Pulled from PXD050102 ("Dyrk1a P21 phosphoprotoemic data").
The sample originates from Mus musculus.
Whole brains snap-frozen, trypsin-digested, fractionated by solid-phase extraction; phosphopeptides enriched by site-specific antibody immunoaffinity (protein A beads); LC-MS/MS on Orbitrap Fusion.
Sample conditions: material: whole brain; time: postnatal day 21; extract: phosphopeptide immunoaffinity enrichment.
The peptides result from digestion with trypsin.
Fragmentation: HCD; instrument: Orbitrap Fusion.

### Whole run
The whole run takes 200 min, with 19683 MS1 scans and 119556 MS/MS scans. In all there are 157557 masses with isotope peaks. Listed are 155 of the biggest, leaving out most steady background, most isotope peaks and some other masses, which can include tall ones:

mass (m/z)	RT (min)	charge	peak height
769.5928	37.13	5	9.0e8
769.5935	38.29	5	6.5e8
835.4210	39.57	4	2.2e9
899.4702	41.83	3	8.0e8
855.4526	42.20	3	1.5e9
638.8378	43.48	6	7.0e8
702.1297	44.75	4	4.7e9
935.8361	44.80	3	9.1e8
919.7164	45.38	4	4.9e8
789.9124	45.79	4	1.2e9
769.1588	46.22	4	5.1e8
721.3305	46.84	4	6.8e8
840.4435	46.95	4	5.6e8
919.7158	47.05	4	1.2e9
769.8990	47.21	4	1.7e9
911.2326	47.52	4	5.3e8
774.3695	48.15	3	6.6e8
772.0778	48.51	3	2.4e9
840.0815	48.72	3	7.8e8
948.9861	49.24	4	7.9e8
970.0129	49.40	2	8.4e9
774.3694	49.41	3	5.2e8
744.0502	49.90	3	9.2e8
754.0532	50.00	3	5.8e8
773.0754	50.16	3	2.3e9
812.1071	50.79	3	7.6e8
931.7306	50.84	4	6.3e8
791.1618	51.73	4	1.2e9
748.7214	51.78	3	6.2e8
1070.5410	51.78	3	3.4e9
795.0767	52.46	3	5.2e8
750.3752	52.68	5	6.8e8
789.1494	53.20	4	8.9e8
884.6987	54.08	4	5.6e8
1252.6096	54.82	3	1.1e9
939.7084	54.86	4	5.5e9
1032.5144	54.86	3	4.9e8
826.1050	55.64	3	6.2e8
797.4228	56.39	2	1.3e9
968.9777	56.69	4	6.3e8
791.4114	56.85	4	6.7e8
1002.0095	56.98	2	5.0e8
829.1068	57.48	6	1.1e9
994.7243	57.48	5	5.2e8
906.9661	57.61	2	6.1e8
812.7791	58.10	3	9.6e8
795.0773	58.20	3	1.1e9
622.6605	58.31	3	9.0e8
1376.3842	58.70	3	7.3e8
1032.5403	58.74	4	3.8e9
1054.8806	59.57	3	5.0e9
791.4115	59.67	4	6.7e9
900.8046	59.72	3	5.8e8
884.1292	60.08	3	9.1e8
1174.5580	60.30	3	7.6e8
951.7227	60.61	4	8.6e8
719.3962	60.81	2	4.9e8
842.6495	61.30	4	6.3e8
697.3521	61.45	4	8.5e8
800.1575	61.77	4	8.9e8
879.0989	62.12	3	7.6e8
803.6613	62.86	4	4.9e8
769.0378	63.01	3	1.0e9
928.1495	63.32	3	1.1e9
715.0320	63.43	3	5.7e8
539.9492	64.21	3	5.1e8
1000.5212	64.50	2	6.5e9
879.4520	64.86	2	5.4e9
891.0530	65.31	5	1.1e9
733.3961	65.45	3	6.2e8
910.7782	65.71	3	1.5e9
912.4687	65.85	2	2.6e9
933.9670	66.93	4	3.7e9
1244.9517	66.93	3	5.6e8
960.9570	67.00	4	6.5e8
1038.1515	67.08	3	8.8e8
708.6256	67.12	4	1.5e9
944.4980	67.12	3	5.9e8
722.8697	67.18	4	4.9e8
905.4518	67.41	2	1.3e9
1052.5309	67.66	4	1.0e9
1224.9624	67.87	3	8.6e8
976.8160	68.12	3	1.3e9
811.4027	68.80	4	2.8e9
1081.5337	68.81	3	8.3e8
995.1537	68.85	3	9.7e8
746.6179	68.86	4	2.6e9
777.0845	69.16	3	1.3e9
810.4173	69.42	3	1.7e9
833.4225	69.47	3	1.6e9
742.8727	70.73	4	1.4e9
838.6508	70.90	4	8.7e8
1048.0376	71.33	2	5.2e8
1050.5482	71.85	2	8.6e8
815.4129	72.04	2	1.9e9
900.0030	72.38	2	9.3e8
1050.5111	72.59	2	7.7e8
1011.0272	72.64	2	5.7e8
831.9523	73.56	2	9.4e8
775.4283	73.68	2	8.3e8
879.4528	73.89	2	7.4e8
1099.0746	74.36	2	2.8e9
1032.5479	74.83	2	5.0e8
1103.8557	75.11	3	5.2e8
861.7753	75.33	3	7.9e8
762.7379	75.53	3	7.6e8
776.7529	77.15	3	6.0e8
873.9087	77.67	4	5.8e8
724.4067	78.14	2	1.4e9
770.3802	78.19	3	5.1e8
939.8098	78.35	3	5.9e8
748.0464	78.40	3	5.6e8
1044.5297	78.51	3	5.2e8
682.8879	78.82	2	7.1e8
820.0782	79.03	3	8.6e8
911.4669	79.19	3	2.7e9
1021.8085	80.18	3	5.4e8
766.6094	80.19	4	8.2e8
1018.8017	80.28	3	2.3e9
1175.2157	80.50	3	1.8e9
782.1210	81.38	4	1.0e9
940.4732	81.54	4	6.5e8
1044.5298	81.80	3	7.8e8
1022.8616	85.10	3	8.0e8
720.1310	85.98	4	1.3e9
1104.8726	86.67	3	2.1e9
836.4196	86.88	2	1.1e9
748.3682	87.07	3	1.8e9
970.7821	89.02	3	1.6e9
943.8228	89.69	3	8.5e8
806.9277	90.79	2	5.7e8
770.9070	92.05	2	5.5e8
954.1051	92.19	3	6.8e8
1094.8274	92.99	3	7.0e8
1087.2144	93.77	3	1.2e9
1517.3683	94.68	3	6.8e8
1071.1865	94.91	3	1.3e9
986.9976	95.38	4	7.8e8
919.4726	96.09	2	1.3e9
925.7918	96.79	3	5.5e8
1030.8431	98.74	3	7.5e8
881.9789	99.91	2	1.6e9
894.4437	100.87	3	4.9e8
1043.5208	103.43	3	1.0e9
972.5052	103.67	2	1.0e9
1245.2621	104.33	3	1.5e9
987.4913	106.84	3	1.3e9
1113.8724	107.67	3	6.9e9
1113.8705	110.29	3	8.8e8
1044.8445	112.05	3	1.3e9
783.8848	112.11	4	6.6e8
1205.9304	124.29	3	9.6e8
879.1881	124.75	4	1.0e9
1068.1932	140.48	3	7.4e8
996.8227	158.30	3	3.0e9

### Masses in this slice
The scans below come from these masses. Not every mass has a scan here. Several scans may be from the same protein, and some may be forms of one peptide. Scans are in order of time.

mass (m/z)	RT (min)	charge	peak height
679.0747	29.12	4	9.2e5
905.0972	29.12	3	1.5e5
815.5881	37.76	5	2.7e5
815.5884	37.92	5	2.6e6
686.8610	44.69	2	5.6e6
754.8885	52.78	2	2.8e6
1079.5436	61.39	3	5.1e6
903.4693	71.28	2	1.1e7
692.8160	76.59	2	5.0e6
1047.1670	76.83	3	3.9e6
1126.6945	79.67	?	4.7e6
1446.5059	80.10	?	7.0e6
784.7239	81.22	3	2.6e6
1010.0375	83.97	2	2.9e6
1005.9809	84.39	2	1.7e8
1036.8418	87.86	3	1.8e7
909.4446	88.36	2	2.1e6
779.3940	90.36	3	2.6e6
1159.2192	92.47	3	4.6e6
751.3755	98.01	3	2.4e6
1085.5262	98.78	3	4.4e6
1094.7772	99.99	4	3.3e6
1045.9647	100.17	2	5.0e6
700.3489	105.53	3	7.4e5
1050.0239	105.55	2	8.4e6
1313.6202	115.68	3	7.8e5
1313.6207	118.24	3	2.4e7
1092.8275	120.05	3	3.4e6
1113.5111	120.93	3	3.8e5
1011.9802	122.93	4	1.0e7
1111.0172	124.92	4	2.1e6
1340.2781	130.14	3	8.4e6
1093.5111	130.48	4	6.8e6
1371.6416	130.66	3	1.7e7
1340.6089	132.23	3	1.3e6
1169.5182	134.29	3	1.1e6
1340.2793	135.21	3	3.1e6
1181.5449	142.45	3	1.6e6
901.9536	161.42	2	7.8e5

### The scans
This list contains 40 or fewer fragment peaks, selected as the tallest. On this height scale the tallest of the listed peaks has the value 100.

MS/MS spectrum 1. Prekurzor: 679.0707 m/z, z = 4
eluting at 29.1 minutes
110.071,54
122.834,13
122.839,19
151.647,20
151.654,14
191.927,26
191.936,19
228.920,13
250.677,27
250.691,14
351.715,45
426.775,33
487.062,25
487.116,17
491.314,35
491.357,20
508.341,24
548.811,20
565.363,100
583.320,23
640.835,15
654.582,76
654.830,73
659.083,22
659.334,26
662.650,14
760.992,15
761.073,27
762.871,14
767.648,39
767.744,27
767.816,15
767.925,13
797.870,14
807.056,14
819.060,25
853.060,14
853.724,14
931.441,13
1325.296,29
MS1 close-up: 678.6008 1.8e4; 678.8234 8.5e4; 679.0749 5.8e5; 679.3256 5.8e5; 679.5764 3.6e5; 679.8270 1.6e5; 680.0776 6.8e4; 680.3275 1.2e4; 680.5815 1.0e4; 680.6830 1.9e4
Top hit: (tmtpro)-K(tmtpro)DEDS(ph)DDESQSSHGGK(tmtpro) (0.95)
From: E3 UFM1-protein ligase 1 (Ufl1, Q8CCJ3)
Peak labels: 508.341: y2 | 565.363: y3 | 351.715: y4^2+ | 426.775: b2^2+ | 548.811: b4^2+ | 491.314: y2-17 | 583.320: b5-98^2+ | 640.835: b6-98^2+ | 762.871: b8-98^2+ | 654.582: prec-98^4+ | 110.071: Imm-H | 654.830: prec-98^4+ isotope

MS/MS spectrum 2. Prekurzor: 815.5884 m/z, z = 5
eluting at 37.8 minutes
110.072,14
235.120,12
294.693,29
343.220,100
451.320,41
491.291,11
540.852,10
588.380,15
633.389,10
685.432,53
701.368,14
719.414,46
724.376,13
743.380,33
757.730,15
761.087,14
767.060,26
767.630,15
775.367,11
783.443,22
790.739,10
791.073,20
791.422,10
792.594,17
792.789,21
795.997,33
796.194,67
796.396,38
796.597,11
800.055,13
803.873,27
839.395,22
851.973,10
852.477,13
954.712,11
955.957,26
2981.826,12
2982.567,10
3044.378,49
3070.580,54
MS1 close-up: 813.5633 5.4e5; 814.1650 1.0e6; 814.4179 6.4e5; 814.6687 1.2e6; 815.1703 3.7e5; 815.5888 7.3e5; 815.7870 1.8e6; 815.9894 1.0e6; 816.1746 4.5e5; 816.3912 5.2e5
Top hit: (tmtpro)-LK(tmtpro)TENAGDQHGGGGGGGS(ph)GAAGGGGGENYDDPHK(tmtpro) (0.90)
From: Heterogeneous nuclear ribonucleoprotein L (Hnrnpl, Q8R081)
Peak labels: 451.320: y1 | 588.380: y2 | 294.693: y2^2+ | 685.432: y3 | 343.220: y3^2+ | 775.367: y12^2+ | 803.873: y13^2+ | 839.395: y14^2+ | 540.852: b4^2+ | 633.389: b6^2+ | 719.414: b8^2+ | 783.443: b9^2+ | 851.973: b10^2+ | 701.368: b17^3+ | 795.997: prec-98^5+ | 235.120: internal PH | 110.072: Imm-H | 796.194: prec-98^5+ isotope | 796.396: prec-98^5+ 2nd isotope | 796.597: prec-98^5+ 3rd isotope | 852.477: b10^2+ isotope

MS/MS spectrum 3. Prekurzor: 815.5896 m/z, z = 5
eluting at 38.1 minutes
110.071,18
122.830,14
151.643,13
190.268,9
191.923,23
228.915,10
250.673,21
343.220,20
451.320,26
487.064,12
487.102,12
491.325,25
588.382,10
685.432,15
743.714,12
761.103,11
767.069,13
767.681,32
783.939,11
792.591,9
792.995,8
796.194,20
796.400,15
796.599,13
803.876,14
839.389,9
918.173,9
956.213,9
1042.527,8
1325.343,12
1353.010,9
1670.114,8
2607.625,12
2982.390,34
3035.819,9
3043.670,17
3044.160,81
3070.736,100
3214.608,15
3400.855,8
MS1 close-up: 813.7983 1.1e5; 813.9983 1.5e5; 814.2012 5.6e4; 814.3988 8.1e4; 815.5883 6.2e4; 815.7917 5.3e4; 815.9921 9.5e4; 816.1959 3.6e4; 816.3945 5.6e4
Top hit: (tmtpro)-LK(tmtpro)TENAGDQHGGGGGGGS(ph)GAAGGGGGENYDDPHK(tmtpro) (0.35); (tmtpro)-LK(tmtpro)T(ph)ENAGDQHGGGGGGGSGAAGGGGGENYDDPHK(tmtpro) (0.20)
These differ only in where the modification sits.
From: Heterogeneous nuclear ribonucleoprotein L (Hnrnpl, Q8R081), if the peptide is right
Peak labels, taking the likeliest candidate: 451.320: y1 | 588.382: y2 | 685.432: y3 | 343.220: y3^2+ | 803.876: y13^2+ | 839.389: y14^2+ | 110.071: Imm-H

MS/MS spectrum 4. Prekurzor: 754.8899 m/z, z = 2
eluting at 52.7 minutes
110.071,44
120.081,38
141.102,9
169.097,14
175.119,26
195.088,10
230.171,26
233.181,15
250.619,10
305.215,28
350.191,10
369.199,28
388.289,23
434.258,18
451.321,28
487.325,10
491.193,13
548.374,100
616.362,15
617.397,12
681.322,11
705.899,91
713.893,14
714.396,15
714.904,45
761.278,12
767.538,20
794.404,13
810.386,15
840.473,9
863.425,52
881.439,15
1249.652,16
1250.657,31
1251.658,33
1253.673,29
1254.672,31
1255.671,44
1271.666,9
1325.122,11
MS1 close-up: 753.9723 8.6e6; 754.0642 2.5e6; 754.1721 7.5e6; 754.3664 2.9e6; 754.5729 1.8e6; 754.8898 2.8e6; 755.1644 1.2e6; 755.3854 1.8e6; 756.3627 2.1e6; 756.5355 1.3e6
Top hit: (tmtpro)-EC(cam)SLS(ph)PK(tmtpro) (0.99)
From: Dematin (Dmtn, Q9WV69)
Peak labels: 451.321: y1 | 548.374: y2 | 434.258: b1 | 681.322: b3 | 794.404: b4 | 617.397: y3-98 | 863.425: b5-98 | 705.899: prec-98^2+ | 305.215: whole tag

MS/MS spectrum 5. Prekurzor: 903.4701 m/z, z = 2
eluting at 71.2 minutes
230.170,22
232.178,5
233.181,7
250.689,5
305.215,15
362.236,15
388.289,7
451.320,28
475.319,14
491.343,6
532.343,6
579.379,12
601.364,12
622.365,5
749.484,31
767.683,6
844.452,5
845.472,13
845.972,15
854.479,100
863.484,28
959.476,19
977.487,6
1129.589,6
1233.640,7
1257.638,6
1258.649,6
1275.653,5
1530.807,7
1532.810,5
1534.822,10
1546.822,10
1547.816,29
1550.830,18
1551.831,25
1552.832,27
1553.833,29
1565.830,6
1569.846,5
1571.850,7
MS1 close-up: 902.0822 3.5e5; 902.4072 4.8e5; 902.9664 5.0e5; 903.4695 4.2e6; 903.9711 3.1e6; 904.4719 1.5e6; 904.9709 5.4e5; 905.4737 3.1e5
Top hit: (tmtpro)-GLGS(ph)NEDGLQK(tmtpro) (0.99)
From: E3 ubiquitin-protein ligase TRIM47 (Trim47, Q8C0E3)
Peak labels: 451.320: y1 | 579.379: y2 | 749.484: y4 | 362.236: b1 | 475.319: b2 | 532.343: b3 | 1233.640: y9-98 | 601.364: b4-98 | 844.452: b6-98 | 959.476: b7-98 | 1129.589: b9-98 | 1257.638: b10-98 | 854.479: prec-98^2+ | 305.215: whole tag | 1258.649: b10-98 isotope

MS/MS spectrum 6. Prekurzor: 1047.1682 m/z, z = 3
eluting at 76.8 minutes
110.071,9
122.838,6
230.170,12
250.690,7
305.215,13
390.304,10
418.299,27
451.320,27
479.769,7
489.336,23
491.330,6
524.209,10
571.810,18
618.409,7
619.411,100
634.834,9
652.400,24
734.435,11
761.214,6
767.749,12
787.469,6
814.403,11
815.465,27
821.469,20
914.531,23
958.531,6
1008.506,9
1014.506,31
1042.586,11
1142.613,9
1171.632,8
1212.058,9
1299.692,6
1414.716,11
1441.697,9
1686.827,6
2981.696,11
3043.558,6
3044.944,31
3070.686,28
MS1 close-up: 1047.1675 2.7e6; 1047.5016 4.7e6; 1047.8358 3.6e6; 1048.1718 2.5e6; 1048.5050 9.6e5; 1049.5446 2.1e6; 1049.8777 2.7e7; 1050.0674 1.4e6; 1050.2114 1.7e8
Top hit: (tmtpro)-LAYYVQEQDSGQSGS(ph)PSHSDPAK(tmtpro) (0.95)
From: Nuclear factor 1 B-type (Nfib, P97863)
Peak labels: 451.320: y1 | 619.411: y3 | 734.435: y4 | 821.469: y5 | 958.531: y6 | 479.769: y6^2+ | 1142.613: y8 | 571.810: y8^2+ | 418.299: b1 | 489.336: b2 | 652.400: b3 | 815.465: b4 | 914.531: b5 | 1042.586: b6 | 1171.632: b7 | 1299.692: b8 | 1414.716: b9 | 1686.827: b12 | 634.834: y10-98^2+ | 814.403: y14-98^2+ | 1212.058: b20-98^2+ | 390.304: a1 | 787.469: a4 | 1014.506: prec-98^3+ | 524.209: internal PSHSD | 110.071: Imm-H | 305.215: whole tag

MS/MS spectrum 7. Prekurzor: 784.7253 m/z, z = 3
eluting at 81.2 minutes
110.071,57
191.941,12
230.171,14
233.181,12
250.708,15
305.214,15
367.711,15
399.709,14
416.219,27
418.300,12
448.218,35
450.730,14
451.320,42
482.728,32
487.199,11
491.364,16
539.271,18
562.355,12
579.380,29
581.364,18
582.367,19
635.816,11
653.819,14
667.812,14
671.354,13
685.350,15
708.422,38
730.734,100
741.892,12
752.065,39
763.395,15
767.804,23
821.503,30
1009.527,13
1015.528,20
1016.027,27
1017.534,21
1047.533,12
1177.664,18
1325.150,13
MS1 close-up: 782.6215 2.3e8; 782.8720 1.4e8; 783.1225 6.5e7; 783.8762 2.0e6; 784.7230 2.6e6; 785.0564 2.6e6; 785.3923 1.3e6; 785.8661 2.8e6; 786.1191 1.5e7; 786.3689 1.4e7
Top hit: (tmtpro)-M(ox)DRGN(deam)S(ph)LPC(cam)VLEQK(tmtpro) (0.80)
From: Dematin (Dmtn, Q9WV69), if the peptide is right
Peak labels: 451.320: y1 | 579.380: y2 | 708.422: y3 | 821.503: y4 | 1177.664: y7 | 448.218: b5^2+ | 562.355: y2-17 | 482.728: b6-98^2+ | 539.271: b7-98^2+ | 667.812: b9-98^2+ | 752.065: prec-98^3+ | 763.395: prec-64^3+ | 305.214: whole tag

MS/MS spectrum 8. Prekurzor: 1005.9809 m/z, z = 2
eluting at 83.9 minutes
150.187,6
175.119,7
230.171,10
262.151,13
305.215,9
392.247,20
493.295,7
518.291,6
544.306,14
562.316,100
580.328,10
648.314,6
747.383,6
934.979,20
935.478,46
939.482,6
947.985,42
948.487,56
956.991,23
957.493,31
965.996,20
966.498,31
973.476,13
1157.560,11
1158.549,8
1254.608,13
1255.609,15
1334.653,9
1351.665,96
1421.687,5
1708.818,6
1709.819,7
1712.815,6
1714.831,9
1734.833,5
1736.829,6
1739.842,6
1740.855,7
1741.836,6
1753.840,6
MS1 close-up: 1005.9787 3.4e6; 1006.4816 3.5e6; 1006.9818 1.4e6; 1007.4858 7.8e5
Top hit: (tmtpro)-STS(ph)PPPSPEVWAESR (0.99)
From: Dematin (Dmtn, Q9WV69)
Peak labels: 175.119: y1 | 262.151: y2 | 648.314: y5 | 747.383: y6 | 973.476: y8 | 1157.560: y10 | 1254.608: y11 | 1351.665: y12 | 392.247: b1 | 493.295: b2 | 562.316: b3-98 | 956.991: prec-98^2+ | 305.215: whole tag | 957.493: prec-98^2+ isotope | 1255.609: y11 isotope

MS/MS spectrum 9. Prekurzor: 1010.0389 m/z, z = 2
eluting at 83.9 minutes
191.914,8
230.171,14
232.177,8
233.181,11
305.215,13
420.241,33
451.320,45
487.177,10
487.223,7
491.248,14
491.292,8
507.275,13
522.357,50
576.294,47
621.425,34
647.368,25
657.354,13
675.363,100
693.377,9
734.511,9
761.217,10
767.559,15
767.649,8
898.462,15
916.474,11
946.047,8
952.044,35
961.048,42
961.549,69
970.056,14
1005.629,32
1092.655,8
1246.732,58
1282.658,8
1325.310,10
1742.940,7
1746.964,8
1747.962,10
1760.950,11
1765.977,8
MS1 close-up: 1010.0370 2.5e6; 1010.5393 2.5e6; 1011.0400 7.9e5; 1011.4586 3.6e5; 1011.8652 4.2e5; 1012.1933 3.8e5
Top hit: (tmtpro)-DSS(ph)VPGSPSSIVAK(tmtpro) (0.98)
From: Dematin (Dmtn, Q9WV69)
Peak labels: 451.320: y1 | 522.357: y2 | 621.425: y3 | 734.511: y4 | 1005.629: y7 | 1092.655: y8 | 1246.732: y10 | 420.241: b1 | 507.275: b2 | 576.294: b3-98 | 675.363: b4-98 | 916.474: b7-98 | 961.048: prec-98^2+ | 305.215: whole tag | 961.549: prec-98^2+ isotope

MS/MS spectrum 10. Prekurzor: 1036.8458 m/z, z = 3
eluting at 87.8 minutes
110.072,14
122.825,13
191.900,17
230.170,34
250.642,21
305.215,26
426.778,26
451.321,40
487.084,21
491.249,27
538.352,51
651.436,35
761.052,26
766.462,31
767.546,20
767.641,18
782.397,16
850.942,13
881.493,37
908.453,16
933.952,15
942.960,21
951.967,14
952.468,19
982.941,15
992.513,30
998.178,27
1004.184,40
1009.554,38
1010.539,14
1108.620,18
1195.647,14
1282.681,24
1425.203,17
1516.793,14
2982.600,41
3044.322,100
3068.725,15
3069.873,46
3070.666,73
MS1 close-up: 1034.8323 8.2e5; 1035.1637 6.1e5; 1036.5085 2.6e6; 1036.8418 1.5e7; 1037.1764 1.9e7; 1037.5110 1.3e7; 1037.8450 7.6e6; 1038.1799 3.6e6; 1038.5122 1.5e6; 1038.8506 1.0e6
Top hit: (tmtpro)-K(tmtpro)DS(ph)EEGEESFSSVQDDLSK(tmtpro) (0.65); (tmtpro)-K(tmtpro)DSEEGEES(ph)FSSVQDDLSK(tmtpro) (0.35)
These differ only in where the modification sits.
From: Replication factor C subunit 1 (Rfc1, P35601)
Peak labels, taking the likeliest candidate: 451.321: y1 | 538.352: y2 | 651.436: y3 | 766.462: y4 | 881.493: y5 | 1009.554: y6 | 1108.620: y7 | 1195.647: y8 | 1282.681: y9 | 1516.793: y11 | 426.778: b2^2+ | 992.513: y6-17 | 908.453: b11-98^2+ | 951.967: b12-98^2+ | 1004.184: prec-98^3+ | 305.215: whole tag | 952.468: b12-98^2+ isotope

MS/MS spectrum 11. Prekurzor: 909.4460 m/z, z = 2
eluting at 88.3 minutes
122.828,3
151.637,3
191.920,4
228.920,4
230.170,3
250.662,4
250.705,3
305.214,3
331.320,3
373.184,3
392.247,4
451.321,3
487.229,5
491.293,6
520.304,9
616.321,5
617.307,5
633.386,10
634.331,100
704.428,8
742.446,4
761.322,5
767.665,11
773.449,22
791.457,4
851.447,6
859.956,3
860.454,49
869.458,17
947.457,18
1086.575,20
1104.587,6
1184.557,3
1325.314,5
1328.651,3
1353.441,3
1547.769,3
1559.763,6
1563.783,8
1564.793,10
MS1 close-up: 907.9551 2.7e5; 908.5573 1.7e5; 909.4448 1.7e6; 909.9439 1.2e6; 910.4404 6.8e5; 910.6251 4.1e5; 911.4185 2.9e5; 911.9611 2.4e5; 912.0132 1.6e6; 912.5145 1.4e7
Top hit: (tmtpro)-SGALAS(ph)PTDPFQSR (0.90)
From: E3 ubiquitin-protein ligase TRIM47 (Trim47, Q8C0E3)
Peak labels: 634.331: y5 | 947.457: y8 | 392.247: b1 | 520.304: b3 | 633.386: b4 | 704.428: b5 | 1184.557: b9 | 373.184: y3-17 | 616.321: y5-18 | 617.307: y5-17 | 1328.651: y13-98 | 773.449: b6-98 | 1086.575: b9-98 | 860.454: prec-98^2+ | 305.214: whole tag

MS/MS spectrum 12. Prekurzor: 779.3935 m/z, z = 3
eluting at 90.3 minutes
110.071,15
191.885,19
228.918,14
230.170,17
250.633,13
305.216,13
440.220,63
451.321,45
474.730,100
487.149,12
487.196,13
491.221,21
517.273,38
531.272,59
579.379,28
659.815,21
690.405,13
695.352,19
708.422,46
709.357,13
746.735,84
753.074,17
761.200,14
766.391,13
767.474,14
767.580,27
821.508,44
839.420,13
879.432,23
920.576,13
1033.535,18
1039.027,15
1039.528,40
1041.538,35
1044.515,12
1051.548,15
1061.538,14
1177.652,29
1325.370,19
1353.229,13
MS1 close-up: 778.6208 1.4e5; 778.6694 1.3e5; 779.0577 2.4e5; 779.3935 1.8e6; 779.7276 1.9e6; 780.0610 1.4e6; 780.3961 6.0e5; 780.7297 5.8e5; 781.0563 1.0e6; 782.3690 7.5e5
Top hit: (tmtpro)-MDRGN(deam)S(ph)LPC(cam)VLEQK(tmtpro) (0.90)
From: Dematin (Dmtn, Q9WV69)
Peak labels: 451.321: y1 | 579.379: y2 | 708.422: y3 | 821.508: y4 | 920.576: y5 | 1177.652: y7 | 879.432: b5 | 440.220: b5^2+ | 690.405: y3-18 | 474.730: b6-98^2+ | 1061.538: b7-98 | 531.272: b7-98^2+ | 659.815: b9-98^2+ | 746.735: prec-98^3+ | 305.216: whole tag

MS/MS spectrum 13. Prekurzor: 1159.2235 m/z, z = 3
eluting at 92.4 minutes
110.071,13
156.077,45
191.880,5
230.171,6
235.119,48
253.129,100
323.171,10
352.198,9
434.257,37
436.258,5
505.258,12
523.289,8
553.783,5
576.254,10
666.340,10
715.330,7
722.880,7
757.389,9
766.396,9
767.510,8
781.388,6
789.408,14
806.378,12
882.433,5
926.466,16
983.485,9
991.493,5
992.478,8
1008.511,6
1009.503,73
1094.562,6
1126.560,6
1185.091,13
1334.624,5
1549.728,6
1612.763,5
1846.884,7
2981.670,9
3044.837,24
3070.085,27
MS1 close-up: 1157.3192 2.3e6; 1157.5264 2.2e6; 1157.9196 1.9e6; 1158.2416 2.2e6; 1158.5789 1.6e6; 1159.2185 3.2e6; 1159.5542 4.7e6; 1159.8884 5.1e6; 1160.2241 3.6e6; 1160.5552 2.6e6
Top hit: (tmtpro)-EPSGNHT(ph)PPQLSPSLSQSTYTTGGSLDVPH (0.99)
From: Ankyrin repeat and sterile alpha motif domain-containing protein 1B (Anks1b, Q8BIZ1)
Peak labels: 156.077: y1 | 253.129: y2 | 352.198: y3 | 781.388: y8 | 882.433: y9 | 983.485: y10 | 1334.624: y13 | 1549.728: y15 | 1846.884: y18 | 1185.091: y23^2+ | 434.257: b1 | 789.408: b5 | 926.466: b6 | 715.330: b10^2+ | 235.119: y2-18 | 1009.503: b7-98 | 505.258: b7-98^2+ | 553.783: b8-98^2+ | 666.340: b10-98^2+ | 722.880: b11-98^2+ | 766.396: b12-98^2+ | 806.378: b12-18^2+ | 1126.560: prec-98^3+ | 323.171: internal PPQ | 436.258: internal PPQL | 523.289: internal PPQLS | 110.071: Imm-H

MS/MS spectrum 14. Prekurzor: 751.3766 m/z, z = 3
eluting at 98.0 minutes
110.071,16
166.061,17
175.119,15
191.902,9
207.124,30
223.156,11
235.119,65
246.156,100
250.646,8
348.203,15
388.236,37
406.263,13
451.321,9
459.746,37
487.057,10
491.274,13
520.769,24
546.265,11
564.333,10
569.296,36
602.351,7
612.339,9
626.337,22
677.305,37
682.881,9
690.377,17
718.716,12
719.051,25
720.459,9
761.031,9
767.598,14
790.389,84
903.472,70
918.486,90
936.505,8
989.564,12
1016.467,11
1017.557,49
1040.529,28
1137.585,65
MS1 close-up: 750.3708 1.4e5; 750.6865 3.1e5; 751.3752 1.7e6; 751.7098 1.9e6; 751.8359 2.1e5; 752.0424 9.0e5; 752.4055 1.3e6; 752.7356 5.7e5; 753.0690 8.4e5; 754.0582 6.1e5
Top hit: (tmtpro)-TTGGS(ph)LDVPHIIMQGDAR (0.90); (tmtpro)-TT(ph)GGSLDVPHIIMQGDAR (0.05)
These differ only in where the modification sits.
From: Ankyrin repeat and sterile alpha motif domain-containing protein 1B (Anks1b, Q8BIZ1)
Peak labels, taking the likeliest candidate: 175.119: y1 | 246.156: y2 | 546.265: y5 | 677.305: y6 | 790.389: y7 | 903.472: y8 | 1040.529: y9 | 520.769: y9^2+ | 1137.585: y10 | 569.296: y10^2+ | 406.263: b1 | 564.333: b3 | 1016.467: b7 | 690.377: b5-98 | 918.486: b7-98 | 1017.557: b8-98 | 626.337: b10-98^2+ | 682.881: b11-98^2+ | 718.716: prec-98^3+ | 207.124: internal PH-28 | 235.119: internal PH | 348.203: internal PHI | 110.071: Imm-H | 719.051: prec-98^3+ isotope

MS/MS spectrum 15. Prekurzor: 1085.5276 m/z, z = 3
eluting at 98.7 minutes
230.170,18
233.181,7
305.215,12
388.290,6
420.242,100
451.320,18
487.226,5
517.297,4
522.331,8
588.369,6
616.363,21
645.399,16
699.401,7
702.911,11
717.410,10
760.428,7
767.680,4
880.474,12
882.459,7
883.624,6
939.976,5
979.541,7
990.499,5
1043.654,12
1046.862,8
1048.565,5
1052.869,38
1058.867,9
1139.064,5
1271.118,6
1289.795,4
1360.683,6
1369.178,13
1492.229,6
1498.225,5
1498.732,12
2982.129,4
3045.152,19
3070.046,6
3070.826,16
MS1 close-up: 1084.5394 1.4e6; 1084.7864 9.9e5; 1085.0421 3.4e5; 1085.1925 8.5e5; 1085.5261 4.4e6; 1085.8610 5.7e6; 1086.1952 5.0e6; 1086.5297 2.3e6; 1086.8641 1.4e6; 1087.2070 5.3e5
Top hit: (tmtpro)-DPVTYVS(ph)ETDEDDDFVC(cam)K(tmtpro)K(tmtpro) (0.95)
From: Replication factor C subunit 1 (Rfc1, P35601)
Peak labels: 451.320: y1 | 883.624: y2 | 1043.654: y3 | 522.331: y3^2+ | 1289.795: y5 | 645.399: y5^2+ | 702.911: y6^2+ | 760.428: y7^2+ | 882.459: y9^2+ | 939.976: y10^2+ | 990.499: y11^2+ | 420.242: b1 | 517.297: b2 | 616.363: b3 | 717.410: b4 | 880.474: b5 | 979.541: b6 | 1139.064: y14-98^2+ | 1271.118: y16-98^2+ | 1369.178: y18-98^2+ | 699.401: b4-18 | 1048.565: b7-98 | 588.369: a3 | 1052.869: prec-98^3+ | 305.215: whole tag

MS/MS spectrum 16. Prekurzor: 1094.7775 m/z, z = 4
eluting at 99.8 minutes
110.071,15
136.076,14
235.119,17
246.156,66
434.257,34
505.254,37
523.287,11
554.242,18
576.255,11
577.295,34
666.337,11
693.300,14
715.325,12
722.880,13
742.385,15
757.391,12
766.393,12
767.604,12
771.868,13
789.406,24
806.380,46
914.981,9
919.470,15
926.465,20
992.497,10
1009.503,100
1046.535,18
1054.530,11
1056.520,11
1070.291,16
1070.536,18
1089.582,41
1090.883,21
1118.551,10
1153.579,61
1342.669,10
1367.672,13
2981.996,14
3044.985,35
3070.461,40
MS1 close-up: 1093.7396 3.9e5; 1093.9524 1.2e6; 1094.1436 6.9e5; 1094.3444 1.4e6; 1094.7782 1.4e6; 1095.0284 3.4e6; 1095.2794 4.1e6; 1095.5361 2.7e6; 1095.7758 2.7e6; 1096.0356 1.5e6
Relative to scan 13, this peptide measures about 900.43 Da heavier. Recurring here: scan 13's b1, b5, b6 and b10^2+. Shifted by that mass: that scan's y1 to 1056.520 (y9 here), y2 to 1153.579 (y10 here).
Top hit: (tmtpro)-EPSGNHT(ph)PPQLSPSLSQSTYTTGGSLDVPHIIM(ox)QGDAR (0.90)
From: Ankyrin repeat and sterile alpha motif domain-containing protein 1B (Anks1b, Q8BIZ1)
Peak labels: 246.156: y2 | 693.300: y6 | 806.380: y7 | 919.470: y8 | 1056.520: y9 | 1153.579: y10 | 577.295: y10^2+ | 1367.672: y12 | 434.257: b1 | 789.406: b5 | 926.465: b6 | 554.242: b7^2+ | 715.325: b10^2+ | 771.868: b11^2+ | 742.385: y7-64 | 1089.582: y10-64 | 1009.503: b7-98 | 505.254: b7-98^2+ | 666.337: b10-98^2+ | 722.880: b11-98^2+ | 766.393: b12-98^2+ | 914.981: b15-98^2+ | 1070.291: prec-98^4+ | 235.119: internal PH | 523.287: internal PPQLS | 110.071: Imm-H | 136.076: Imm-Y | 1070.536: prec-98^4+ isotope

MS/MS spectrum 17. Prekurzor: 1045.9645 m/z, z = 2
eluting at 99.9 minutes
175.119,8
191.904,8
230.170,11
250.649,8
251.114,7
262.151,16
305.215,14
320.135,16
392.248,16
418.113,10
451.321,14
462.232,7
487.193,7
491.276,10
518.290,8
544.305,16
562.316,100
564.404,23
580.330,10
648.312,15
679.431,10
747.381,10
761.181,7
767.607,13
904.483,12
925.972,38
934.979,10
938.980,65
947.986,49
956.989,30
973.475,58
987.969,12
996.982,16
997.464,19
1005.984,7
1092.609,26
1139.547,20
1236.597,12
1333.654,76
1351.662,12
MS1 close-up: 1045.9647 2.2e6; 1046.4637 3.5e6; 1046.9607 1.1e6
Relative to scan 8, the neutral mass is about 79.97 Da heavier. Recurring here: that scan's b1, y1, y2, y5, y6 and y8.
Top hit: (tmtpro)-STS(ph)PPPS(ph)PEVWAESR (0.95)
From: Dematin (Dmtn, Q9WV69)
Peak labels: 175.119: y1 | 262.151: y2 | 462.232: y4 | 648.312: y5 | 747.381: y6 | 973.475: y8 | 392.248: b1 | 1139.547: y10-98 | 1236.597: y11-98 | 1333.654: y12-98 | 562.316: b3-98 | 996.982: prec-98^2+ | 305.215: whole tag

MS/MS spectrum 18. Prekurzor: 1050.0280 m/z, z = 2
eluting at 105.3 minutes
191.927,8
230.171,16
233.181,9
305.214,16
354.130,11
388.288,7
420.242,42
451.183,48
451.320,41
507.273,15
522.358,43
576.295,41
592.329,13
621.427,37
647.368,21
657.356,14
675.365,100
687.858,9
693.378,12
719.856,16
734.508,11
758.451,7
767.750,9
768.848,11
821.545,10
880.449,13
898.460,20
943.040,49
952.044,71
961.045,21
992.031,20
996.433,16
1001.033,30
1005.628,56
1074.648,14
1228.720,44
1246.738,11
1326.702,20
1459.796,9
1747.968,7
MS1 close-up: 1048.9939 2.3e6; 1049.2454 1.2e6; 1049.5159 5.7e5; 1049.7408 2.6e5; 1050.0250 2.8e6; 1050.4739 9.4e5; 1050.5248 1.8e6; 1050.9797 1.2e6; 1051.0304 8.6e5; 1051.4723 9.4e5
Against scan 9, the neutral mass is about 79.98 Da heavier. The peaks in common include that scan's b1, b2, y1, y2, y3, y4 and y7. Moved by the same mass: that scan's y10 to 1326.702.
Top hit: (tmtpro)-DSS(ph)VPGS(ph)PSSIVAK(tmtpro) (0.98)
From: Dematin (Dmtn, Q9WV69)
Peak labels: 451.320: y1 | 522.358: y2 | 621.427: y3 | 734.508: y4 | 821.545: y5 | 1005.628: y7 | 1326.702: y10 | 420.242: b1 | 507.273: b2 | 1074.648: y8-98 | 1228.720: y10-98 | 576.295: b3-98 | 675.365: b4-98 | 996.433: b7-98 | 1001.033: prec-98^2+ | 305.214: whole tag

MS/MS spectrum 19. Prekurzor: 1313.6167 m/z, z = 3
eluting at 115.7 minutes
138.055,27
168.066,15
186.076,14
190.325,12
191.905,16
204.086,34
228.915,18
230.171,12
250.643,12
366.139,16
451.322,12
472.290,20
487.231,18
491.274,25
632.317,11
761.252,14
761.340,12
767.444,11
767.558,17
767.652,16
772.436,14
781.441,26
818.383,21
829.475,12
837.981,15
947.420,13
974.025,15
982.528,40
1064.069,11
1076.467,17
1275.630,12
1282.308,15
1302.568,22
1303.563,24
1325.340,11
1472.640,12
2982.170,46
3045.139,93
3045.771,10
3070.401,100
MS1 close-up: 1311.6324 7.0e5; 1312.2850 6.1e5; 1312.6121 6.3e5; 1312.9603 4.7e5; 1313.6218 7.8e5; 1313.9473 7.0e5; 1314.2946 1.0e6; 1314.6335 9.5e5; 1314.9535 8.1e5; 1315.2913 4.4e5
Top hit: (tmtpro)-K(tmtpro)ISSESFSSLSSDYLETS(ph)PEEEGEC(cam)PLSR (0.70); (tmtpro)-K(tmtpro)ISSESFSSLSSDYLET(ph)SPEEEGEC(cam)PLSR (0.20)
These differ only in where the modification sits.
From: Guanylate cyclase soluble subunit alpha-2 (Gucy1a2, F8VQK3)
Peak labels, taking the likeliest candidate: 472.290: y4 | 632.317: y5 | 818.383: y7 | 947.420: y8 | 1076.467: y9 | 1302.568: y11 | 781.441: b9^2+ | 837.981: b10^2+ | 982.528: b13^2+ | 1064.069: b14^2+ | 1472.640: y13-98 | 772.436: b9-18^2+ | 829.475: b10-17^2+ | 974.025: b13-17^2+ | 1303.563: y11 isotope

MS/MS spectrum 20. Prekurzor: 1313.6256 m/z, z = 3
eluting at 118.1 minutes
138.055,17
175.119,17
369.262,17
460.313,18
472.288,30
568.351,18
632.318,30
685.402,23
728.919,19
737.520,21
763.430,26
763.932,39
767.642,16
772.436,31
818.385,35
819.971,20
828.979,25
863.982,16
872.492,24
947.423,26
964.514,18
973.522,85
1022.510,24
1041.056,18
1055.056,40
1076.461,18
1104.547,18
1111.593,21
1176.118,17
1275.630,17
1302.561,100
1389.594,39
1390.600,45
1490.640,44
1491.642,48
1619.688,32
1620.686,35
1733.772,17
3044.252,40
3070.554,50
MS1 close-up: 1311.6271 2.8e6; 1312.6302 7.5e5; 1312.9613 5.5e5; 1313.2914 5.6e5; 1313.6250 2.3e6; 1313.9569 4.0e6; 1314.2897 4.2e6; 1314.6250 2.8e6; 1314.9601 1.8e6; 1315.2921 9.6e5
Top hit: (tmtpro)-K(tmtpro)IS(ph)SESFSSLSSDYLETSPEEEGEC(cam)PLSR (0.85); (tmtpro)-K(tmtpro)ISS(ph)ESFSSLSSDYLETSPEEEGEC(cam)PLSR (0.10)
These differ only in where the modification sits.
From: Guanylate cyclase soluble subunit alpha-2 (Gucy1a2, F8VQK3)
Peak labels, taking the likeliest candidate: 175.119: y1 | 472.288: y4 | 632.318: y5 | 818.385: y7 | 947.423: y8 | 1076.461: y9 | 1302.561: y11 | 1389.594: y12 | 1490.640: y13 | 1619.688: y14 | 737.520: b1 | 369.262: b1^2+ | 1022.510: b13^2+ | 1275.630: b17^2+ | 460.313: b3-98^2+ | 568.351: b5-98^2+ | 685.402: b7-98^2+ | 728.919: b8-98^2+ | 772.436: b9-98^2+ | 828.979: b10-98^2+ | 872.492: b11-98^2+ | 973.522: b13-98^2+ | 1055.056: b14-98^2+ | 1111.593: b15-98^2+ | 1176.118: b16-98^2+ | 1390.600: y12 isotope | 1491.642: y13 isotope | 1620.686: y14 isotope

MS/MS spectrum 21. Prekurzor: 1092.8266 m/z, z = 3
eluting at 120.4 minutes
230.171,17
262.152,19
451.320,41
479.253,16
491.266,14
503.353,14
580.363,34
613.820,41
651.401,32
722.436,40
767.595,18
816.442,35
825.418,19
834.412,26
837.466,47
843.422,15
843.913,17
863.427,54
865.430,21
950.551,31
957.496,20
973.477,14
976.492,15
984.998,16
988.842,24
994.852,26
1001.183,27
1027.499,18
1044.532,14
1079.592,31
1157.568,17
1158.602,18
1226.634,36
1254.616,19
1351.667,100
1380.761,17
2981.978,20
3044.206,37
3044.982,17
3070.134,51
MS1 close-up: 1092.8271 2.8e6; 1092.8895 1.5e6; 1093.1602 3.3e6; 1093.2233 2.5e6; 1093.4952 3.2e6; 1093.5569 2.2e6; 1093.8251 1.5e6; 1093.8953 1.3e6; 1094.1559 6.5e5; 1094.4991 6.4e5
Top hit: (tmtpro)-EC(cam)SLS(ph)PK(tmtpro)S(ph)TS(ph)PPPSPEVWAESR (0.30); (tmtpro)-EC(cam)S(ph)LSPK(tmtpro)S(ph)TS(ph)PPPSPEVWAESR (0.20); (tmtpro)-EC(cam)SLS(ph)PK(tmtpro)ST(ph)S(ph)PPPSPEVWAESR (0.15); (tmtpro)-EC(cam)S(ph)LSPK(tmtpro)ST(ph)S(ph)PPPSPEVWAESR (0.10)
These differ only in where the modification sits.
From: Dematin (Dmtn, Q9WV69), if the peptide is right
Peak labels, taking the likeliest candidate: 262.152: y2 | 973.477: y8 | 1157.568: y10 | 1254.616: y11 | 1351.667: y12 | 863.427: b5-98

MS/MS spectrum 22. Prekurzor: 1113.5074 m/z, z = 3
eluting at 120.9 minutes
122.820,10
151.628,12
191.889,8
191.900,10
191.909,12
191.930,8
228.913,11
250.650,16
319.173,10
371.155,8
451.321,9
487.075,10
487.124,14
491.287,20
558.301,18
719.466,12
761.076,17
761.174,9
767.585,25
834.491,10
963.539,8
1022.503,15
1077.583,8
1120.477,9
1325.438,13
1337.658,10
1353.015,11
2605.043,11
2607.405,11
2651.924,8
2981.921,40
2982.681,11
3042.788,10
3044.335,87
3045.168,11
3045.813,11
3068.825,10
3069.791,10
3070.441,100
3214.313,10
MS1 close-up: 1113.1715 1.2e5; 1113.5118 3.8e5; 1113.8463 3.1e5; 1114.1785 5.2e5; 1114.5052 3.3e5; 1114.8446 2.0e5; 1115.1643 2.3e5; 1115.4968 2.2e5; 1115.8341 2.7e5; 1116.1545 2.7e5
Top hit: (tmtpro)-TISIDENM(ox)EPSPTGDFYPSPNS(ph)PAAGSR as its M+1 isotope (0.65); (tmtpro)-TISIDENM(ox)EPSPTGDFYPS(ph)PNSPAAGSR as its M+1 isotope (0.25)
These differ only in where the modification sits.
From: Nuclear factor 1 B-type (Nfib, P97863)
Peak labels, taking the likeliest candidate: 319.173: y3 | 558.301: y6 | 1120.477: y11 | 719.466: b4 | 834.491: b5 | 963.539: b6 | 1077.583: b7 | 1022.503: y11-98

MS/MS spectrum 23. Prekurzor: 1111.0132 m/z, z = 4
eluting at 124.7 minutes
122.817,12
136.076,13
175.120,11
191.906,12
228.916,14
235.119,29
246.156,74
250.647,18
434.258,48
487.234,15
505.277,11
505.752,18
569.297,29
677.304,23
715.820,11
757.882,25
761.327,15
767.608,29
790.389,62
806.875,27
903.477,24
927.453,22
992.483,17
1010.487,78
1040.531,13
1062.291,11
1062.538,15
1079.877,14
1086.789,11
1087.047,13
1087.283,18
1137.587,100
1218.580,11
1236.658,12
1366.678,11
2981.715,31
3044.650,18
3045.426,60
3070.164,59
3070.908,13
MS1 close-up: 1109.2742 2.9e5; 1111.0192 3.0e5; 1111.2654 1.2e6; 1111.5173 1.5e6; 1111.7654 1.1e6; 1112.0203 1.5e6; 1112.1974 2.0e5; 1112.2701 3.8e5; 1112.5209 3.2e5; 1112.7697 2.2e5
Against scan 14, this peptide measures about 2188.92 Da heavier. The peaks in common include scan 14's y1, y2, y6, y8, y9, y10 and y10^2+.
Top hit: (tmtpro)-EPSGN(deam)HTPPQLS(ph)PS(ph)LSQSTYTTGGSLDVPHIIMQGDAR (0.75)
From: Ankyrin repeat and sterile alpha motif domain-containing protein 1B (Anks1b, Q8BIZ1), if the peptide is right
Peak labels: 175.120: y1 | 246.156: y2 | 677.304: y6 | 903.477: y8 | 1040.531: y9 | 1137.587: y10 | 569.297: y10^2+ | 1236.658: y11 | 434.258: b1 | 790.389: b5 | 927.453: b6 | 1010.487: b7-18 | 505.752: b7-18^2+ | 806.875: b12-18^2+ | 235.119: internal PH | 136.076: Imm-Y

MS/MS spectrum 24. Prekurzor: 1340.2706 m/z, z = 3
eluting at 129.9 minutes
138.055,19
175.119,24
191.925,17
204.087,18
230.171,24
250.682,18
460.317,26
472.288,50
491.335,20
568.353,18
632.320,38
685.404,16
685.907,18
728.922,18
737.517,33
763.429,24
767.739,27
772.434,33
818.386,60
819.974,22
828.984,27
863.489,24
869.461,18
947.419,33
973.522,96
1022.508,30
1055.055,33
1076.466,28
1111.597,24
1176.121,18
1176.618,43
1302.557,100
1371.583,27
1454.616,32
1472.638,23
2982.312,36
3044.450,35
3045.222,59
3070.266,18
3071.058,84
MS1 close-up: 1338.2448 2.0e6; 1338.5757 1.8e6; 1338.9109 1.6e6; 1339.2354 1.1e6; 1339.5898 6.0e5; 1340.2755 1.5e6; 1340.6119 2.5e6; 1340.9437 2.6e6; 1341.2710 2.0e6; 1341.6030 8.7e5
Compared with scan 20, this peptide measures about 79.93 Da heavier. Recurring here: scan 20's b13^2+, y1, y4, y5, y7, y8, y9 and y11.
Top hit: (tmtpro)-K(tmtpro)IS(ph)SESFSSLSSDYLETS(ph)PEEEGEC(cam)PLSR (0.80); (tmtpro)-K(tmtpro)ISS(ph)ESFSSLSSDYLETS(ph)PEEEGEC(cam)PLSR (0.15)
These differ only in where the modification sits.
From: Guanylate cyclase soluble subunit alpha-2 (Gucy1a2, F8VQK3)
Peak labels, taking the likeliest candidate: 175.119: y1 | 472.288: y4 | 632.320: y5 | 818.386: y7 | 947.419: y8 | 1076.466: y9 | 1302.557: y11 | 737.517: b1 | 1022.508: b13^2+ | 1371.583: y12-98 | 1472.638: y13-98 | 460.317: b3-98^2+ | 568.353: b5-98^2+ | 685.404: b7-98^2+ | 728.922: b8-98^2+ | 772.434: b9-98^2+ | 828.984: b10-98^2+ | 869.461: b10-17^2+ | 973.522: b13-98^2+ | 1055.055: b14-98^2+ | 1111.597: b15-98^2+ | 1176.121: b16-98^2+ | 685.907: b7-98^2+ isotope | 1176.618: b16-98^2+ isotope

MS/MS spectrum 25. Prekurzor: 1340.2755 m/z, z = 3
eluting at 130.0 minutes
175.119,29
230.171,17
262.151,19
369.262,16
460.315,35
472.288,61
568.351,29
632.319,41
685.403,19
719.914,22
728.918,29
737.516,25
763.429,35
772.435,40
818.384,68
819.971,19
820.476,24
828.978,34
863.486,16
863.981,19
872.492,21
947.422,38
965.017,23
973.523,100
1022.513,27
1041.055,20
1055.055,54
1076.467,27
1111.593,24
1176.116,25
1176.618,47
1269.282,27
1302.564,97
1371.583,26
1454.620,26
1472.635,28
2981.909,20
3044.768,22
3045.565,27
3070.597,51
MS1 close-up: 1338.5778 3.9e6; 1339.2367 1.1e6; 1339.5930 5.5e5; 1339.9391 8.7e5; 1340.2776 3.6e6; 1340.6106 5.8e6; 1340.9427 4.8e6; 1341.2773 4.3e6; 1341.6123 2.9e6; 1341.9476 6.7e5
Relative to scan 20, the neutral mass is about 79.95 Da heavier. Recurring here: that scan's b13^2+, y1, y4, y5, y7, y8, y9 and y11.
Top hit: (tmtpro)-K(tmtpro)IS(ph)SESFSSLSSDYLETS(ph)PEEEGEC(cam)PLSR (0.85); (tmtpro)-K(tmtpro)ISS(ph)ESFSSLSSDYLETS(ph)PEEEGEC(cam)PLSR (0.10)
These differ only in where the modification sits.
From: Guanylate cyclase soluble subunit alpha-2 (Gucy1a2, F8VQK3)
Peak labels, taking the likeliest candidate: 175.119: y1 | 262.151: y2 | 472.288: y4 | 632.319: y5 | 818.384: y7 | 947.422: y8 | 1076.467: y9 | 1302.564: y11 | 737.516: b1 | 369.262: b1^2+ | 1022.513: b13^2+ | 1371.583: y12-98 | 1472.635: y13-98 | 460.315: b3-98^2+ | 568.351: b5-98^2+ | 685.403: b7-98^2+ | 728.918: b8-98^2+ | 772.435: b9-98^2+ | 828.978: b10-98^2+ | 872.492: b11-98^2+ | 973.523: b13-98^2+ | 1055.055: b14-98^2+ | 1111.593: b15-98^2+ | 1176.116: b16-98^2+ | 1176.618: b16-98^2+ isotope

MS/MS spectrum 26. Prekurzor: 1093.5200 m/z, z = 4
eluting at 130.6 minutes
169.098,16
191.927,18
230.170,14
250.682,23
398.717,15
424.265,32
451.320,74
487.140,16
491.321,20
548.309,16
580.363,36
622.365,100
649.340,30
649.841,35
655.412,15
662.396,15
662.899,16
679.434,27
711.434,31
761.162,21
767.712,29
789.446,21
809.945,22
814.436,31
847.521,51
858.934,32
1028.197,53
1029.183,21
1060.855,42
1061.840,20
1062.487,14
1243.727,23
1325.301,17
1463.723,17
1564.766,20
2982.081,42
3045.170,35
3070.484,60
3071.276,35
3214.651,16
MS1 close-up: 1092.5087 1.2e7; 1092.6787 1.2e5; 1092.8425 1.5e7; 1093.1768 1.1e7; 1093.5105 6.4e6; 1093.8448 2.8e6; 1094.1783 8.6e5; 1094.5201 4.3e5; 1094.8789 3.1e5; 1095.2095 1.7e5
Top hit: not identified

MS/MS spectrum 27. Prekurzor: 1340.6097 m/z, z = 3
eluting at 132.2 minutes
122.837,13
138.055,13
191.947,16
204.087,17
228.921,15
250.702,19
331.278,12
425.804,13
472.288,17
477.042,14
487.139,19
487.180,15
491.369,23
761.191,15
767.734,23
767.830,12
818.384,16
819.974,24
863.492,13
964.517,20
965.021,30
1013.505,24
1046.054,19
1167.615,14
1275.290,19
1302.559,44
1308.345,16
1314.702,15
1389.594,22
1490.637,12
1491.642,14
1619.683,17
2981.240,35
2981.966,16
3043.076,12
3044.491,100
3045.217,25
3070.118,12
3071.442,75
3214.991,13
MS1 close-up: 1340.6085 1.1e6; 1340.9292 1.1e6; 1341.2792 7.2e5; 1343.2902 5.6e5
Top hit: unassigned

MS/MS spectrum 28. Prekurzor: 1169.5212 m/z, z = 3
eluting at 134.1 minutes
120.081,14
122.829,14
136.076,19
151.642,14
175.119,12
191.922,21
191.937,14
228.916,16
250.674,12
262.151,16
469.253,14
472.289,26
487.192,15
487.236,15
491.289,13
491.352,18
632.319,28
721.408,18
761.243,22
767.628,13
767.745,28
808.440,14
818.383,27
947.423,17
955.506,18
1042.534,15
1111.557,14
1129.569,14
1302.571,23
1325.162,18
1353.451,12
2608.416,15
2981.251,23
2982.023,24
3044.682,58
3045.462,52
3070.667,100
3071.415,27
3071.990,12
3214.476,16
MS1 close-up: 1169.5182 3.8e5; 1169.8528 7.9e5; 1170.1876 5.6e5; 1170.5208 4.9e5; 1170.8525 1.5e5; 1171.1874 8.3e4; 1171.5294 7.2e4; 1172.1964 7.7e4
Relative to scan 20, the neutral mass is about 432.31 Da lighter. The peaks in common include that scan's y1, y4, y5, y7, y8 and y11.
Top hit: (tmtpro)-ISSESFSSLSSDYLETS(ph)PEEEGEC(cam)PLSR (0.55); (tmtpro)-ISSESFSSLS(ph)SDYLETSPEEEGEC(cam)PLSR (0.15); (tmtpro)-ISSESFSSLSS(ph)DYLETSPEEEGEC(cam)PLSR (0.10); (tmtpro)-ISSESFSSLSSDYLET(ph)SPEEEGEC(cam)PLSR (0.05)
These differ only in where the modification sits.
From: Guanylate cyclase soluble subunit alpha-2 (Gucy1a2, F8VQK3)
Peak labels, taking the likeliest candidate: 175.119: y1 | 262.151: y2 | 472.289: y4 | 632.319: y5 | 818.383: y7 | 947.423: y8 | 1302.571: y11 | 721.408: b4 | 808.440: b5 | 955.506: b6 | 1042.534: b7 | 1129.569: b8 | 1111.557: b8-18 | 120.081: Imm-F | 136.076: Imm-Y

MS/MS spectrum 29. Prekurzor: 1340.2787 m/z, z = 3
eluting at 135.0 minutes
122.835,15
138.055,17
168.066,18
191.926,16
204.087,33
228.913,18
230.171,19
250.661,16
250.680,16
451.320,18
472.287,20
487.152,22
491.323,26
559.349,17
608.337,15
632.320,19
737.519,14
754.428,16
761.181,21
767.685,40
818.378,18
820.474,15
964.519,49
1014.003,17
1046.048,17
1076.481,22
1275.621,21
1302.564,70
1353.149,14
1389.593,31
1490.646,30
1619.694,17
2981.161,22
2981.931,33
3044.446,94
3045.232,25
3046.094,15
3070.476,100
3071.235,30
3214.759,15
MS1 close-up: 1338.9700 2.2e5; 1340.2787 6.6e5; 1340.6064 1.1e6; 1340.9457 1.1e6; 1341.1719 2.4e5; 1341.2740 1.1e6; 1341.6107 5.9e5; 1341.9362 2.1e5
Top hit: (tmtpro)-K(tmtpro)IS(ph)S(ph)ESFSSLSSDYLETSPEEEGEC(cam)PLSR (0.25)
From: Guanylate cyclase soluble subunit alpha-2 (Gucy1a2, F8VQK3), if the peptide is right
Peak labels: 472.287: y4 | 632.320: y5 | 818.378: y7 | 1076.481: y9 | 1302.564: y11 | 1389.593: y12 | 1490.646: y13 | 1619.694: y14 | 737.519: b1 | 3071.235: y27-98 | 608.337: b5-98^2+

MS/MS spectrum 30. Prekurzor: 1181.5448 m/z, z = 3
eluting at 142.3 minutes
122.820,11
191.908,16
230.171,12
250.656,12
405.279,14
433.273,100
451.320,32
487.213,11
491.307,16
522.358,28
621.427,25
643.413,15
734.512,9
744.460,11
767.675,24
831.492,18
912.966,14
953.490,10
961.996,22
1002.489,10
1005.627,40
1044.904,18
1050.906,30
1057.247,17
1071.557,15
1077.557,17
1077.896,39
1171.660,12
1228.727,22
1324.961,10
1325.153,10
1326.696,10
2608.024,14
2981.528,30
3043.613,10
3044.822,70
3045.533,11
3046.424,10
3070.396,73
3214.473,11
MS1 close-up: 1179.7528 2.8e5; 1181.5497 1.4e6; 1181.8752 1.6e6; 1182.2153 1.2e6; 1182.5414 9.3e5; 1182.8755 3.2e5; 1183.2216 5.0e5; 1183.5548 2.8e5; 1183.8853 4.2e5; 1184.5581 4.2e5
Top hit: (tmtpro)-QPLTSPGSVSS(ph)S(ph)RDSS(ph)VPGS(ph)PSSIVAK(tmtpro) (0.15); (tmtpro)-QPLTSPGSVSS(ph)S(ph)RDS(ph)SVPGS(ph)PSSIVAK(tmtpro) (0.15); (tmtpro)-QPLTSPGSVS(ph)S(ph)SRDSS(ph)VPGS(ph)PSSIVAK(tmtpro) (0.10); (tmtpro)-QPLTSPGSVS(ph)S(ph)SRDS(ph)SVPGS(ph)PSSIVAK(tmtpro) (0.10)
These differ only in where the modification sits.
From: Dematin (Dmtn, Q9WV69), if the peptide is right
Peak labels, taking the likeliest candidate: 451.320: y1 | 522.358: y2 | 621.427: y3 | 734.512: y4 | 1005.627: y7 | 1326.696: y10 | 433.273: b1 | 643.413: b3 | 744.460: b4 | 831.492: b5 | 1171.660: b9 | 1228.727: y10-98 | 1050.906: b16-17^2+ | 405.279: a1

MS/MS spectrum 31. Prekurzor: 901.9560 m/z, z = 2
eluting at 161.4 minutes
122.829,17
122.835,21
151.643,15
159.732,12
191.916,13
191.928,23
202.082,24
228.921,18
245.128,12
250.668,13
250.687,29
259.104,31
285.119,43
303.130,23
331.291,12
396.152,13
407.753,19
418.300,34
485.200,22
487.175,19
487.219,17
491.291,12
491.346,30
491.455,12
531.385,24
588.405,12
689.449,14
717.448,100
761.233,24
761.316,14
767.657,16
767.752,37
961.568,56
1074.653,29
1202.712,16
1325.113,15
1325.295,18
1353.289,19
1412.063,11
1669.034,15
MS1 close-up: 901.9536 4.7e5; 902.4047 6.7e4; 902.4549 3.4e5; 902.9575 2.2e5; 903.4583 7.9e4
Top hit: (tmtpro)-IIGEPFLQAETS(ph)N (0.95); (tmtpro)-IIGEPFLQAET(ph)SN (0.05)
These differ only in where the modification sits.
From: Nuclear factor 1 B-type (Nfib, P97863)
Peak labels, taking the likeliest candidate: 418.300: b1 | 531.385: b2 | 588.405: b3 | 717.448: b4 | 961.568: b6 | 1074.653: b7 | 1202.712: b8 | 202.082: y2-98 | 303.130: y3-98 | 689.449: a4

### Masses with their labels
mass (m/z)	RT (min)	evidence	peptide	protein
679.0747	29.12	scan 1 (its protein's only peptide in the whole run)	(tmtpro)-K(tmtpro)DEDS(ph)DDESQSSHGGK(tmtpro)	Ufl1 (rests on one peptide)
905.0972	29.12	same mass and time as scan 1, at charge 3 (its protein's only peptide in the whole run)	(tmtpro)-K(tmtpro)DEDS(ph)DDESQSSHGGK(tmtpro)	Ufl1 (rests on one peptide)
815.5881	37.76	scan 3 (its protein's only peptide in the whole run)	(tmtpro)-LK(tmtpro)TENAGDQHGGGGGGGS(ph)GAAGGGGGENYDDPHK(tmtpro) (only a guess)	Hnrnpl, if the peptide is right (rests on one peptide)
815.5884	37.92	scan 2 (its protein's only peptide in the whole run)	(tmtpro)-LK(tmtpro)TENAGDQHGGGGGGGS(ph)GAAGGGGGENYDDPHK(tmtpro)	Hnrnpl (rests on one peptide)
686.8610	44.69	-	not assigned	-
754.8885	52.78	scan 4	(tmtpro)-EC(cam)SLS(ph)PK(tmtpro)	Dmtn
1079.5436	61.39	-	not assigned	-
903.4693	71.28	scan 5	(tmtpro)-GLGS(ph)NEDGLQK(tmtpro)	Trim47
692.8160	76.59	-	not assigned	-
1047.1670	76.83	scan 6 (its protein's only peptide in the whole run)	(tmtpro)-LAYYVQEQDSGQSGS(ph)PSHSDPAK(tmtpro)	Nfib (rests on one peptide)
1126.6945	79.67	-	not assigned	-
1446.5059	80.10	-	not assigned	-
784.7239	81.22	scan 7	(tmtpro)-M(ox)DRGN(deam)S(ph)LPC(cam)VLEQK(tmtpro) (uncertain)	Dmtn, if the peptide is right
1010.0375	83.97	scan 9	(tmtpro)-DSS(ph)VPGSPSSIVAK(tmtpro)	Dmtn
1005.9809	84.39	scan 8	(tmtpro)-STS(ph)PPPSPEVWAESR	Dmtn
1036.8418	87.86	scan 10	(tmtpro)-K(tmtpro)DS(ph)EEGEESFSSVQDDLSK(tmtpro) (site uncertain)	Rfc1
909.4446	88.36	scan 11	(tmtpro)-SGALAS(ph)PTDPFQSR	Trim47
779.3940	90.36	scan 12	(tmtpro)-MDRGN(deam)S(ph)LPC(cam)VLEQK(tmtpro)	Dmtn
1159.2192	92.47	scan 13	(tmtpro)-EPSGNHT(ph)PPQLSPSLSQSTYTTGGSLDVPH	Anks1b
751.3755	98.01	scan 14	(tmtpro)-TTGGS(ph)LDVPHIIMQGDAR (site uncertain)	Anks1b
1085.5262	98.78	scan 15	(tmtpro)-DPVTYVS(ph)ETDEDDDFVC(cam)K(tmtpro)K(tmtpro)	Rfc1
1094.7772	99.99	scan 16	(tmtpro)-EPSGNHT(ph)PPQLSPSLSQSTYTTGGSLDVPHIIM(ox)QGDAR	Anks1b
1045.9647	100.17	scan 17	(tmtpro)-STS(ph)PPPS(ph)PEVWAESR	Dmtn
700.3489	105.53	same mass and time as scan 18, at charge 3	(tmtpro)-DSS(ph)VPGS(ph)PSSIVAK(tmtpro)	Dmtn
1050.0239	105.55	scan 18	(tmtpro)-DSS(ph)VPGS(ph)PSSIVAK(tmtpro)	Dmtn
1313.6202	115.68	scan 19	(tmtpro)-K(tmtpro)ISSESFSSLSSDYLETS(ph)PEEEGEC(cam)PLSR (site uncertain)	Gucy1a2
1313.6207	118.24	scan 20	(tmtpro)-K(tmtpro)IS(ph)SESFSSLSSDYLETSPEEEGEC(cam)PLSR (site uncertain)	Gucy1a2
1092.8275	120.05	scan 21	(tmtpro)-EC(cam)SLS(ph)PK(tmtpro)S(ph)TS(ph)PPPSPEVWAESR (only a guess)	Dmtn, if the peptide is right
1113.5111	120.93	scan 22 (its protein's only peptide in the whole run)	(tmtpro)-TISIDENM(ox)EPSPTGDFYPSPNS(ph)PAAGSR as its M+1 isotope (site uncertain)	Nfib (rests on one peptide)
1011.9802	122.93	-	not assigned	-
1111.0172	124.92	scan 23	(tmtpro)-EPSGN(deam)HTPPQLS(ph)PS(ph)LSQSTYTTGGSLDVPHIIMQGDAR (uncertain)	Anks1b, if the peptide is right
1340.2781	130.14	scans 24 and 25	(tmtpro)-K(tmtpro)IS(ph)SESFSSLSSDYLETS(ph)PEEEGEC(cam)PLSR (site uncertain)	Gucy1a2
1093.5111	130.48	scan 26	not assigned	-
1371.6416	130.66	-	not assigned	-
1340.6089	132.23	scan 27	not assigned	-
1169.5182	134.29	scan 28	(tmtpro)-ISSESFSSLSSDYLETS(ph)PEEEGEC(cam)PLSR (site uncertain)	Gucy1a2
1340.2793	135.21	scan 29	(tmtpro)-K(tmtpro)IS(ph)S(ph)ESFSSLSSDYLETSPEEEGEC(cam)PLSR (only a guess)	Gucy1a2, if the peptide is right
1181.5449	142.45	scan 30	(tmtpro)-QPLTSPGSVSS(ph)S(ph)RDSS(ph)VPGS(ph)PSSIVAK(tmtpro) (only a guess)	Dmtn, if the peptide is right
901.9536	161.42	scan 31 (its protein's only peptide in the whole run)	(tmtpro)-IIGEPFLQAETS(ph)N (site uncertain)	Nfib (rests on one peptide)

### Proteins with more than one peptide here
- Scans 4, 8, 9, 12, 17 and 18: 4 peptides of Dematin (Dmtn, Q9WV69). These scans cover residues 20-33, 83-104 and 328-341 of its 405 residues. Scans 7, 21 and 30 may belong here too.
- Scans 5 and 11: 2 peptides of E3 ubiquitin-protein ligase TRIM47 (Trim47, Q8C0E3). These scans cover residues 390-400 and 586-599 of its 641 residues.
- Scans 6, 22 and 31: 3 peptides of Nuclear factor 1 B-type (Nfib, P97863). These scans cover residues 180-202, 274-301 and 558-570 of its 570 residues.
- Scans 10 and 15: 2 peptides of Replication factor C subunit 1 (Rfc1, P35601). These scans cover residues 101-119 and 242-260 of its 1131 residues.
- Scans 13, 14 and 16: 3 peptides of Ankyrin repeat and sterile alpha motif domain-containing protein 1B (Anks1b, Q8BIZ1). These scans cover residues 962-999 of its 1259 residues. Scan 23 may belong here too.
- Scans 19, 20, 24, 25 and 28: 2 peptides of Guanylate cyclase soluble subunit alpha-2 (Gucy1a2, F8VQK3). These scans cover residues 5-33 of its 730 residues. Scan 29 may belong here too.